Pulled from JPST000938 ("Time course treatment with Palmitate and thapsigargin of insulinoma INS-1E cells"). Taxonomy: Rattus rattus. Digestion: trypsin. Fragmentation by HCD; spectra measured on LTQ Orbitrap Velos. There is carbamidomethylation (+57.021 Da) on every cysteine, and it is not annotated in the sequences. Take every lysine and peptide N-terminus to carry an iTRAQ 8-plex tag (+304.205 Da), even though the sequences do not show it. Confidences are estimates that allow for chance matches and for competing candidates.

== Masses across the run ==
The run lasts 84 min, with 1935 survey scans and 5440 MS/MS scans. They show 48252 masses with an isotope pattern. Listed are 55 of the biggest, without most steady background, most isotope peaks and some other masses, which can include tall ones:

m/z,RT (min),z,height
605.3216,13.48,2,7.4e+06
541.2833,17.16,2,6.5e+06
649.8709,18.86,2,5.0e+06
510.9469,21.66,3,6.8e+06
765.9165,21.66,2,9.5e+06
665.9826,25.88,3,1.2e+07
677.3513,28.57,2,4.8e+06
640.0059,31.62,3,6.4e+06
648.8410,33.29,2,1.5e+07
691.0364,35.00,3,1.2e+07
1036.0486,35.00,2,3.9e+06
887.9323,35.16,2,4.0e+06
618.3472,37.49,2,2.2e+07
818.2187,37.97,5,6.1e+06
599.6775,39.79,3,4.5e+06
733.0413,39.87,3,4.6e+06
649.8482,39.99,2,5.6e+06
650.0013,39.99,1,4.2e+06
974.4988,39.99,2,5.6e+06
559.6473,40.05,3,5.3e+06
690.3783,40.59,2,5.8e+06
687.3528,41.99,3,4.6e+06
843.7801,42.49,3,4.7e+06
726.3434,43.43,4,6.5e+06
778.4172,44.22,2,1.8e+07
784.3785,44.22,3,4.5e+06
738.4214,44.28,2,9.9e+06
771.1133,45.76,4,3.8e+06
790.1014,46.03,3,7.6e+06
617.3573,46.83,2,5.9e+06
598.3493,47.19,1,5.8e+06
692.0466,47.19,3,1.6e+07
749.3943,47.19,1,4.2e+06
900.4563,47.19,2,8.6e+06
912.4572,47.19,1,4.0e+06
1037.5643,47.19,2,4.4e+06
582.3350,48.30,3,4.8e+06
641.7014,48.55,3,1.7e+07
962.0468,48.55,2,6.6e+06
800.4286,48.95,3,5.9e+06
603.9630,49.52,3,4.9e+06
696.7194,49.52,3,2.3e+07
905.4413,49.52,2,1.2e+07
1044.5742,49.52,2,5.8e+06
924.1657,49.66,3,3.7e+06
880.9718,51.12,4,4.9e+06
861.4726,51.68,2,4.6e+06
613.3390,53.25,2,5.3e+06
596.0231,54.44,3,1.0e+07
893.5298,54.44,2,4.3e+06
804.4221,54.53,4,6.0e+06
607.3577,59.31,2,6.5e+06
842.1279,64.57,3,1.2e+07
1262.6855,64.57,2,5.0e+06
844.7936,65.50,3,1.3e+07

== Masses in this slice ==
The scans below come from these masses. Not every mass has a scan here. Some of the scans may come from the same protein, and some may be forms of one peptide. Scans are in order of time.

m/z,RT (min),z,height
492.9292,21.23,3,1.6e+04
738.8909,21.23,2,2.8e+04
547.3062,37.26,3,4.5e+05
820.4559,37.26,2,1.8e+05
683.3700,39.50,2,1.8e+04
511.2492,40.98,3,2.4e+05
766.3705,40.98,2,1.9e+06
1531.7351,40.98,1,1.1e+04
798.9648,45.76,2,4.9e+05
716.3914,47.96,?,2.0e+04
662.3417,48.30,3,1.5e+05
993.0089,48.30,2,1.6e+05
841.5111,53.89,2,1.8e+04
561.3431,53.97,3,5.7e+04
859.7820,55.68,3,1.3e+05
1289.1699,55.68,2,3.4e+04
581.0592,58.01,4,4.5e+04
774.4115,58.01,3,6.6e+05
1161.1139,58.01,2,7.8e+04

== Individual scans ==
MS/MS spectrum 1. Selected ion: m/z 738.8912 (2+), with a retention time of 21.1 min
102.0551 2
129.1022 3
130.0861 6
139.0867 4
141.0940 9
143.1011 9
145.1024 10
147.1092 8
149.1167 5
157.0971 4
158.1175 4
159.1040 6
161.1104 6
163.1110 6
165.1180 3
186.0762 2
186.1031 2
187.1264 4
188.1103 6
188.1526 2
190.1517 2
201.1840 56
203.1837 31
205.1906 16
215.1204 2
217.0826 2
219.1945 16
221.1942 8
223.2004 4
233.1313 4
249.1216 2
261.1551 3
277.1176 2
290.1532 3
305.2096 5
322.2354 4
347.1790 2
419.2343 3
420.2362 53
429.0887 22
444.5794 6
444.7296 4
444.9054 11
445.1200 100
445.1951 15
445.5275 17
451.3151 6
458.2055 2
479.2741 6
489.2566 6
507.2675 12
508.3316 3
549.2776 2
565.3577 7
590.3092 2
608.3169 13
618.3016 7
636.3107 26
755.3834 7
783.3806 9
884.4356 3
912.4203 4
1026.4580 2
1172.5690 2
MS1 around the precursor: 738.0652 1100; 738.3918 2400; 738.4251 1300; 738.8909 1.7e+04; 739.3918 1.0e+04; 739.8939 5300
Candidate: DSEFEGGK
ID confidence: 99%
Protein: Nuclear pore complex protein Nup88 (Nup88, O08658, Rattus norvegicus)
Fragment annotation:
102.0551	imm(E)
305.2096	cleaved tag
420.2362	b1
451.3151	y1
479.2741	a2
489.2566	b2-H2O
507.2675	b2
508.3316	y2
565.3577	y3
608.3169	a3
618.3016	b3-H2O
636.3107	b3
755.3834	a4
783.3806	b4
884.4356	a5
912.4203	b5
1026.4580	b7

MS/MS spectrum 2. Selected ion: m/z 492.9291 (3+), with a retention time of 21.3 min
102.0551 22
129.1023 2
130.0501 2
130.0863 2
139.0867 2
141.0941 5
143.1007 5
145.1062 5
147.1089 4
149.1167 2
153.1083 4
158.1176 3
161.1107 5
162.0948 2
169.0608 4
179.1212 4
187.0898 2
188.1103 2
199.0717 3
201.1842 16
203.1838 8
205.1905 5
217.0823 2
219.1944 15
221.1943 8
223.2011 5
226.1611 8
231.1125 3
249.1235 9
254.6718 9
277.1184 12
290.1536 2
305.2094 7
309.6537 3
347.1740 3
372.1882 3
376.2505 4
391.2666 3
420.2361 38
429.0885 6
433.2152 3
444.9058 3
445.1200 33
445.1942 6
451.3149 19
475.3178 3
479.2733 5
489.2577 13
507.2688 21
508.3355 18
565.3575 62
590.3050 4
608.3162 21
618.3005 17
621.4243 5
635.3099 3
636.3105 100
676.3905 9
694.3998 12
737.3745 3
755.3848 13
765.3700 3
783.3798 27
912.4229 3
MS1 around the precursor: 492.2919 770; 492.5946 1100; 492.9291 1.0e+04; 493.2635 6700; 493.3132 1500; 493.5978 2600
The same neutral mass as scan 1, in a different charge state and at about the same time. Shared peaks include scan 1's b1, b2, b3, b4, b5, y1, y2 and y3.
Candidate: DSEFEGGK
ID confidence: 99%
Protein: Nuclear pore complex protein Nup88 (Nup88, O08658, Rattus norvegicus)
Fragment annotation:
102.0551	imm(E)
199.0717	SE-H2O internal
217.0823	SE internal
226.1611	y1++
249.1235	EF-CO internal
254.6718	y2++
277.1184	EF internal
305.2094	cleaved tag
420.2361	b1
451.3149	y1
479.2733	a2
489.2577	b2-H2O
507.2688	b2
508.3355	y2
565.3575	y3
608.3162	a3
618.3005	b3-H2O
636.3105	b3
676.3905	y4-H2O
694.3998	y4
755.3848	a4
765.3700	b4-H2O
783.3798	b4
912.4229	b5

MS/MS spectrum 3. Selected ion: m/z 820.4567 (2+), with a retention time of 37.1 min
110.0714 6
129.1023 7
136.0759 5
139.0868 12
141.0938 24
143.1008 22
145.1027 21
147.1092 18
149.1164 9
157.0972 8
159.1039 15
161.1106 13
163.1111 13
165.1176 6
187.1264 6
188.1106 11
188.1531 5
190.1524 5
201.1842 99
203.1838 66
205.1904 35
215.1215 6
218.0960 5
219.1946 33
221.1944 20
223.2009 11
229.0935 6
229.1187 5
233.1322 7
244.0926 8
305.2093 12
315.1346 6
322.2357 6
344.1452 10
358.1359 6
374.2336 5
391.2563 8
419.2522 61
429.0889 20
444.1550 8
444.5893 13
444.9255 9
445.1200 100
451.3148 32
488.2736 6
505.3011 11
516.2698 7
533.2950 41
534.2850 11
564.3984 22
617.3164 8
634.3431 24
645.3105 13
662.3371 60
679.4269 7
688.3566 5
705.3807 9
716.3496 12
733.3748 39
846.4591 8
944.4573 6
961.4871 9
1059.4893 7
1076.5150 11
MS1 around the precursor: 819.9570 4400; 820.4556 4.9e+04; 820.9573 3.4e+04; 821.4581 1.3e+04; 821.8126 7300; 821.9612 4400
Candidate: NNEALDDLK
ID confidence: 99%
Protein: Endoplasmic reticulum junction formation protein lunapark (Lnpk, A6HMC2, Rattus norvegicus)
Fragment annotation:
305.2093	cleaved tag
344.1452	LDD internal
391.2563	a1
419.2522	b1
451.3148	y1
505.3011	a2
516.2698	b2-NH3
533.2950	b2
564.3984	y2
634.3431	a3
645.3105	b3-NH3
662.3371	b3
679.4269	y3
705.3807	a4
716.3496	b4-NH3
733.3748	b4
846.4591	b5
944.4573	b6-NH3
961.4871	b6
1059.4893	b7-NH3
1076.5150	b7

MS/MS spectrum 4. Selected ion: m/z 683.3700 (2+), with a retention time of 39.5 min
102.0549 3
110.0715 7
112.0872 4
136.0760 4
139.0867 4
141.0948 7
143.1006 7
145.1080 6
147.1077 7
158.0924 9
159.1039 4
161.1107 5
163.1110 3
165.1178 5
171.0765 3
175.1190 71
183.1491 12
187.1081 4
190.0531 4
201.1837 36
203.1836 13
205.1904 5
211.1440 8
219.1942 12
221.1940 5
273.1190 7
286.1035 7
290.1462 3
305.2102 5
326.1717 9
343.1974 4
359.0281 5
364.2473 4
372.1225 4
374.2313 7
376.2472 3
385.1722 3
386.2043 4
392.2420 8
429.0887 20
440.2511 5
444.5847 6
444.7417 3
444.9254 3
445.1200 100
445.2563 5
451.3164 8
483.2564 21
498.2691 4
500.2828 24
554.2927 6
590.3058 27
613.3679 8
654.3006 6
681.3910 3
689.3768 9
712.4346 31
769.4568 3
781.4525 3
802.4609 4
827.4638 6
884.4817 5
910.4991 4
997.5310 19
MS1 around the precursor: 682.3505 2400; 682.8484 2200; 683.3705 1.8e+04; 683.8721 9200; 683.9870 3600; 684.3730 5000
Candidate: SM[Oxidation]DVLPLDR
ID confidence: 99%
Protein: protein-tyrosine-phosphatase (Ptprt, A0ABK0M3K7, Rattus norvegicus)
Fragment annotation:
112.0872	imm(R-NH3)
158.0924	y1-NH3
175.1190	y1
273.1190	y2-NH3
290.1462	y2
305.2102	cleaved tag
326.1717	PLD internal
364.2473	a1
386.2043	y3-NH3
392.2420	b1
483.2564	y4-NH3
500.2828	y4
590.3058	b3-CH4SO
613.3679	y5
654.3006	b3
689.3768	b4-CH4SO
712.4346	y6
802.4609	b5-CH4SO
827.4638	y7
910.4991	y8-CH4SO

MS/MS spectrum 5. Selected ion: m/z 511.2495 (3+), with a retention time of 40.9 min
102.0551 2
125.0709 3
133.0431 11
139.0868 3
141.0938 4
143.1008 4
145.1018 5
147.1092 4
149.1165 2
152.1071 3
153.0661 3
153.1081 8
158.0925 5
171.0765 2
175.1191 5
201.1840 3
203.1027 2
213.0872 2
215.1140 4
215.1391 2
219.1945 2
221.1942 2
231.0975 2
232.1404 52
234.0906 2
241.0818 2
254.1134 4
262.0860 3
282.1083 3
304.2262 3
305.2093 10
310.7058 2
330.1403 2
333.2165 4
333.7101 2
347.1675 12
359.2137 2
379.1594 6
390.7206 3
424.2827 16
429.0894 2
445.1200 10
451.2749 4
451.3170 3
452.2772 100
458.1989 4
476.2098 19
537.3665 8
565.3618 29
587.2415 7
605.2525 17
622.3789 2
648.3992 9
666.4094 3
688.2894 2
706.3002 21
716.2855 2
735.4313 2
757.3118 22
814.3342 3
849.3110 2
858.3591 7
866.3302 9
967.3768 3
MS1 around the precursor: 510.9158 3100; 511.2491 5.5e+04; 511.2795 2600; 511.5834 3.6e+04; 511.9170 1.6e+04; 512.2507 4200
Candidate: FLTCTEEDGR
ID confidence: 99%
Protein: Phytanoyl-CoA hydroxylase-interacting protein-like (Phyhipl, Q6AYN4, Rattus norvegicus)
Fragment annotation:
102.0551	imm(E)
133.0431	imm(C(cam))
158.0925	y1-NH3
175.1191	y1
203.1027	TE-CO internal
213.0872	TE-H2O internal
215.1140	y2-NH3
215.1391	LT internal
231.0975	TE internal
232.1404	y2
234.0906	TC-CO internal
262.0860	TC internal
305.2093	cleaved tag
330.1403	y3-NH3
347.1675	y3
424.2827	a1
452.2772	b1
458.1989	y4-H2O
476.2098	y4
537.3665	a2
565.3618	b2
587.2415	y5-H2O
605.2525	y5
648.3992	b3-H2O
666.4094	b3
688.2894	y6-H2O
706.3002	y6
849.3110	y7-NH3
866.3302	y7
967.3768	y8

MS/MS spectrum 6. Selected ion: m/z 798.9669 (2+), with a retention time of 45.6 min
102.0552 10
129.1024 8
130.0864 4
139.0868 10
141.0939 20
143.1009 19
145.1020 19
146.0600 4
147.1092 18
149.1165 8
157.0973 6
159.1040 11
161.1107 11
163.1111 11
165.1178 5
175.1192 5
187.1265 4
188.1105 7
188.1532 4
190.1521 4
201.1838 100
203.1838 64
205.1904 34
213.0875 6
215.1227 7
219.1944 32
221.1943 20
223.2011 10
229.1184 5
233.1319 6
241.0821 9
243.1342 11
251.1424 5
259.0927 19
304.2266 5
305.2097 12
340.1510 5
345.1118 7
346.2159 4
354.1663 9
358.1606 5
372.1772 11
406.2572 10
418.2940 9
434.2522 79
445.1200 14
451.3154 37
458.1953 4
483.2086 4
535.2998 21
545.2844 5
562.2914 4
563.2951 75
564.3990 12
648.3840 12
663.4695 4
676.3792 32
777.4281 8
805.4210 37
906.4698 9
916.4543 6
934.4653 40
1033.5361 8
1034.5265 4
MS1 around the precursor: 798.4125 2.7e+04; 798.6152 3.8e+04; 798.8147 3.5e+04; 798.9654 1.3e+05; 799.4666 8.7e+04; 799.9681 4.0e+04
Candidate: EELEEVIK
ID confidence: 50%
Not ruled out: EEIEEVLK, 50%
I/L variants: identical fragment masses.
Protein: Proteasome subunit alpha type-5 (Psma5, P34064, Rattus norvegicus)
Fragment annotation (top candidate):
102.0552	imm(E)
305.2097	cleaved tag
340.1510	EEV-H2O internal
354.1663	ELE-H2O internal
358.1606	EEV internal
372.1772	ELE internal
406.2572	a1
434.2522	b1
451.3154	y1
535.2998	a2
545.2844	b2-H2O
563.2951	b2
564.3990	y2
648.3840	a3
663.4695	y3
676.3792	b3
777.4281	a4
805.4210	b4
906.4698	a5
916.4543	b5-H2O
934.4653	b5
1033.5361	b6
1034.5265	b6 iso1

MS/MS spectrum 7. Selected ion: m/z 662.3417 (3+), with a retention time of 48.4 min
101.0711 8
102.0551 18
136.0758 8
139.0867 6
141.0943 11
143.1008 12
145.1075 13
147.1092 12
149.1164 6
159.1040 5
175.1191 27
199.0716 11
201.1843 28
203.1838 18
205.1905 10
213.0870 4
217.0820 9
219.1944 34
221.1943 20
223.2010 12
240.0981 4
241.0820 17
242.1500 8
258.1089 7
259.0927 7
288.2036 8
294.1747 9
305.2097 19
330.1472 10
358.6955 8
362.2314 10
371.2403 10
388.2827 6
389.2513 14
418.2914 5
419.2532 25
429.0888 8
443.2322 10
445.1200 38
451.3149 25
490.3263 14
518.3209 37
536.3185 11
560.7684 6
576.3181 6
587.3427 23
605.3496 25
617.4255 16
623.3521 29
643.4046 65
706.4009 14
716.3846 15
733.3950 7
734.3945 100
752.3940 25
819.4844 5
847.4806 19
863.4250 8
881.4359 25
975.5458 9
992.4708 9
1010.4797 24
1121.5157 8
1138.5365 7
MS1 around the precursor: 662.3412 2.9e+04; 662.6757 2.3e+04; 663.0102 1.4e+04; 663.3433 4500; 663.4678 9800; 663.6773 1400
Candidate: GGVSELQEEESFTLR
ID confidence: 99%
Protein: LLGL scribble cell polarity complex component 2 (Llgl2, A0A8I5Y153, Rattus norvegicus)
Fragment annotation:
101.0711	imm(Q)
102.0551	imm(E)
175.1191	y1
199.0716	SE-H2O internal
217.0820	SE internal
240.0981	QE-H2O internal
241.0820	EE-H2O internal
242.1500	LQ internal
258.1089	QE internal
259.0927	EE internal
288.2036	y2
305.2097	cleaved tag
362.2314	b1
371.2403	y3-H2O
389.2513	y3
419.2532	b2
490.3263	a3
518.3209	b3
536.3185	y4
560.7684	y9-H2O++
587.3427	b4-H2O
605.3496	b4
623.3521	y5
706.4009	a5
716.3846	b5-H2O
734.3945	b5
752.3940	y6
819.4844	a6
847.4806	b6
863.4250	y7-H2O
881.4359	y7
975.5458	b7
992.4708	y8-H2O
1010.4797	y8
1121.5157	y9-NH3
1138.5365	y9

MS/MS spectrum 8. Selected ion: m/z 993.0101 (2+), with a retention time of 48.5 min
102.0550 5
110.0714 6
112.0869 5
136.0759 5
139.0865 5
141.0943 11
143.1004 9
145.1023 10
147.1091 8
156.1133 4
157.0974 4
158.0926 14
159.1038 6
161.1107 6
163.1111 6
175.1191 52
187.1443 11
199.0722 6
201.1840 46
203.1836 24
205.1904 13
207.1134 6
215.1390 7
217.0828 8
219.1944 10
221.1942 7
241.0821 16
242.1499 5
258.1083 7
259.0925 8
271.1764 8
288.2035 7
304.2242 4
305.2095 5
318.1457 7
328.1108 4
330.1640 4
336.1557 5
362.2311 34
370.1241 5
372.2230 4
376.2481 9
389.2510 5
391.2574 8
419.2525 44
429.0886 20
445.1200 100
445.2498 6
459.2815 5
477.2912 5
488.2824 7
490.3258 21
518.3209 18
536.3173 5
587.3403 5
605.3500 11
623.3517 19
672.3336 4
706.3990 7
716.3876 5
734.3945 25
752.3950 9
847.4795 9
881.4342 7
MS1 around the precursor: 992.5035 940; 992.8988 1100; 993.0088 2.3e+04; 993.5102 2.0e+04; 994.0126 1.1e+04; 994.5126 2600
Same neutral mass as scan 7, in a different charge state and at about the same time. The peaks in common include scan 7's b6, y1, y2, y3, y4, y5, y6 and y7.
Candidate: GGVSELQEEESFTLR
ID confidence: 99%
Protein: LLGL scribble cell polarity complex component 2 (Llgl2, A0A8I5Y153, Rattus norvegicus)
Fragment annotation:
102.0550	imm(E)
112.0869	imm(R-NH3)
158.0926	y1-NH3
175.1191	y1
271.1764	y2-NH3
288.2035	y2
305.2095	cleaved tag
318.1457	SFT-H2O internal
330.1640	SEL internal
336.1557	SFT internal
362.2311	b1
372.2230	y3-NH3
389.2510	y3
391.2574	a2
419.2525	b2
490.3258	a3
518.3209	b3
536.3173	y4
587.3403	b4-H2O
605.3500	b4
623.3517	y5
706.3990	a5
716.3876	b5-H2O
734.3945	b5
752.3950	y6
847.4795	b6
881.4342	y7

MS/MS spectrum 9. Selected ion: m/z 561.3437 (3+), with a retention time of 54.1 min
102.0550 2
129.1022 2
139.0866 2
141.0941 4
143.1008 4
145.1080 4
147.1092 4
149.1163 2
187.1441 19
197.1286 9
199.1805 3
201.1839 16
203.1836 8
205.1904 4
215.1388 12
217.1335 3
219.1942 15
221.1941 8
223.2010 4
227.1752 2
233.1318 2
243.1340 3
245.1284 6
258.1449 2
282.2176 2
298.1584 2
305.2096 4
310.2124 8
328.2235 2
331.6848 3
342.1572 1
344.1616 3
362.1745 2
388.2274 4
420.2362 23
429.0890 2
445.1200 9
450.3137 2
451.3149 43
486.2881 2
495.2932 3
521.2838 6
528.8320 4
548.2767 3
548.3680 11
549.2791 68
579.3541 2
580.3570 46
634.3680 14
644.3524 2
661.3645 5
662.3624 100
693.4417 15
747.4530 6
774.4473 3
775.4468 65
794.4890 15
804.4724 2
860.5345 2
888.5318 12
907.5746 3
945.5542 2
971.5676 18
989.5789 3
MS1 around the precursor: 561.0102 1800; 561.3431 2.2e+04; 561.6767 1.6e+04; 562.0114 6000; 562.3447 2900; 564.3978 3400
Candidate: DEILLTLEK
ID confidence: 99%
Protein: Mitochondrial-processing peptidase subunit alpha (Pmpca, P20069, Rattus norvegicus)
Fragment annotation:
102.0550	imm(E)
187.1441	LT-CO internal
197.1286	LT-H2O internal
199.1805	IL-CO internal
215.1388	LT internal
227.1752	IL internal
243.1340	EI internal
305.2096	cleaved tag
310.2124	LLT-H2O internal
328.2235	LLT internal
420.2362	b1
451.3149	y1
521.2838	a2
549.2791	b2
580.3570	y2
634.3680	a3
644.3524	b3-H2O
662.3624	b3
693.4417	y3
747.4530	a4
775.4468	b4
794.4890	y4
860.5345	a5
888.5318	b5
907.5746	y5
971.5676	b6-H2O
989.5789	b6

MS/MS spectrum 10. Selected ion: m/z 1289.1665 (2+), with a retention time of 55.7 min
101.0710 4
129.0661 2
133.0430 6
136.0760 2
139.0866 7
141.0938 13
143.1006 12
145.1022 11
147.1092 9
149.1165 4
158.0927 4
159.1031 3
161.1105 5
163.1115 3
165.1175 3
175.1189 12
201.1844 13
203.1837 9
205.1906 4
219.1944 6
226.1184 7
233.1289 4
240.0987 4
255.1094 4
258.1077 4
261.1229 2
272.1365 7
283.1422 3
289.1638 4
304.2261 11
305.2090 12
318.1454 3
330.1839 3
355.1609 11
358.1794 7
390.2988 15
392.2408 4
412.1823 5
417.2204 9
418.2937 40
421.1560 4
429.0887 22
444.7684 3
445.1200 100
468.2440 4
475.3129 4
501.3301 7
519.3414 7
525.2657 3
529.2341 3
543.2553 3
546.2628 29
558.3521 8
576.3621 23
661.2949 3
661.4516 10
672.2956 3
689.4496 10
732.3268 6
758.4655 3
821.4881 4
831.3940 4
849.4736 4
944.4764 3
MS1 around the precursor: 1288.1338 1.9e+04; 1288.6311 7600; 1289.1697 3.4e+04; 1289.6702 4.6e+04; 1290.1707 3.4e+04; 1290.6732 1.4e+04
Candidate: ITGLCPYGPQEILVADEQNR
ID confidence: 99%
Protein: E3 ubiquitin-protein ligase TRIM56 (Trim56, A6J044, Rattus norvegicus)
Fragment annotation:
101.0710	imm(Q)
133.0430	imm(C(cam))
136.0760	imm(Y)
158.0927	y1-NH3
175.1189	y1
272.1365	y2-NH3
283.1422	GPQ internal
289.1638	y2
305.2090	cleaved tag
318.1454	PYG internal
355.1609	PQE internal
390.2988	a1
412.1823	GPQE internal
417.2204	y3
418.2937	b1
421.1560	CPY internal
468.2440	PQEI internal
501.3301	b2-H2O
519.3414	b2
529.2341	y4-NH3
543.2553	PYGPQ internal
546.2628	y4
558.3521	b3-H2O
576.3621	b3
661.2949	y5
661.4516	a4
672.2956	PYGPQE internal
689.4496	b4
732.3268	y6
821.4881	a5
831.3940	y7
849.4736	b5
944.4764	y8

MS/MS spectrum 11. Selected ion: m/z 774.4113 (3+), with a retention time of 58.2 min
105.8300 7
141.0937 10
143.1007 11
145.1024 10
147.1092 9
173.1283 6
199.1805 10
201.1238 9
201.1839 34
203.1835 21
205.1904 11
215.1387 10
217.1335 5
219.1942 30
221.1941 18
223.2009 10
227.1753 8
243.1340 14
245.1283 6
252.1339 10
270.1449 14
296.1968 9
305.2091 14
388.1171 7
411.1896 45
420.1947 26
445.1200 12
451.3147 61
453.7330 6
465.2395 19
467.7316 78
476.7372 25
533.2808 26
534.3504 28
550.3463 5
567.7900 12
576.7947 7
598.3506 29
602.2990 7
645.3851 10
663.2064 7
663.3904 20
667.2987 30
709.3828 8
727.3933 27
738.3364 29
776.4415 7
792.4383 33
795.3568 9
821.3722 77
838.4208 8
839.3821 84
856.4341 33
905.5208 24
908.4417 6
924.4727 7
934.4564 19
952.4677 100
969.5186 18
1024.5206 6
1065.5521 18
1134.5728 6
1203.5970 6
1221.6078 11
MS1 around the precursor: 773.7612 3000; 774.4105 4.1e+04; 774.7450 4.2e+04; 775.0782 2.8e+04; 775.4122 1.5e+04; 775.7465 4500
Candidate: CSDATLLSSLLEEM[Oxidation]K
ID confidence: 99%
Protein: AP-3 complex subunit delta-1 (Ap3d1, F7F0K5, Rattus norvegicus)
Fragment annotation:
173.1283	LS-CO internal
199.1805	LL-CO internal
201.1238	LS internal
215.1387	TL internal
227.1753	LL internal
243.1340	LE internal
305.2091	cleaved tag
451.3147	y1
465.2395	b1
534.3504	y2-CH4SO
598.3506	y2
663.3904	y3-CH4SO
667.2987	b3
709.3828	y3-H2O
727.3933	y3
738.3364	b4
792.4383	y11++
821.3722	b5-H2O
838.4208	y4-H2O
839.3821	b5
856.4341	y4
905.5208	y5-CH4SO
924.4727	a6
934.4564	b6-H2O
952.4677	b6
969.5186	y5
1065.5521	b7
1134.5728	b8-H2O
1221.6078	b9-H2O

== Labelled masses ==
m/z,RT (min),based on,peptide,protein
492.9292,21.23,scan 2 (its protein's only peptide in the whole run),DSEFEGGK,Nup88 (rests on one peptide)
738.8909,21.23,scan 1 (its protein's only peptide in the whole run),DSEFEGGK,Nup88 (rests on one peptide)
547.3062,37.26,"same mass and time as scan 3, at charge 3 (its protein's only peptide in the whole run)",NNEALDDLK,Lnpk (rests on one peptide)
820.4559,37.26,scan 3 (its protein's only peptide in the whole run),NNEALDDLK,Lnpk (rests on one peptide)
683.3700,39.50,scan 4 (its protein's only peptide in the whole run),SM[Oxidation]DVLPLDR,Ptprt (rests on one peptide)
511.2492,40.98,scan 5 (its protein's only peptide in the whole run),FLTCTEEDGR,Phyhipl (rests on one peptide)
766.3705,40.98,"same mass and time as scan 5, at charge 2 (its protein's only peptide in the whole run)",FLTCTEEDGR,Phyhipl (rests on one peptide)
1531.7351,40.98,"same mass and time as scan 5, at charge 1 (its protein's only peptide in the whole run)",FLTCTEEDGR,Phyhipl (rests on one peptide)
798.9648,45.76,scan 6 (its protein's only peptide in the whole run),EELEEVIK (I or L uncertain),Psma5 (rests on one peptide)
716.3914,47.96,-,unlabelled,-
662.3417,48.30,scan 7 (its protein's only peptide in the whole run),GGVSELQEEESFTLR,Llgl2 (rests on one peptide)
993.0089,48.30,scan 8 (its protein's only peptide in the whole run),GGVSELQEEESFTLR,Llgl2 (rests on one peptide)
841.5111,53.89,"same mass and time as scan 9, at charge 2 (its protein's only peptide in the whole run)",DEILLTLEK,Pmpca (rests on one peptide)
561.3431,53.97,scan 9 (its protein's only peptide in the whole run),DEILLTLEK,Pmpca (rests on one peptide)
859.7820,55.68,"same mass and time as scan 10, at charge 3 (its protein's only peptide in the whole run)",ITGLCPYGPQEILVADEQNR,Trim56 (rests on one peptide)
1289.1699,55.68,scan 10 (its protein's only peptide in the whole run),ITGLCPYGPQEILVADEQNR,Trim56 (rests on one peptide)
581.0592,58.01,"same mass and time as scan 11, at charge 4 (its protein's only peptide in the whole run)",CSDATLLSSLLEEM[Oxidation]K,Ap3d1 (rests on one peptide)
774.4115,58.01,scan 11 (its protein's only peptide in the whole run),CSDATLLSSLLEEM[Oxidation]K,Ap3d1 (rests on one peptide)
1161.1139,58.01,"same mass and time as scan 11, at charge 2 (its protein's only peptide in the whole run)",CSDATLLSSLLEEM[Oxidation]K,Ap3d1 (rests on one peptide)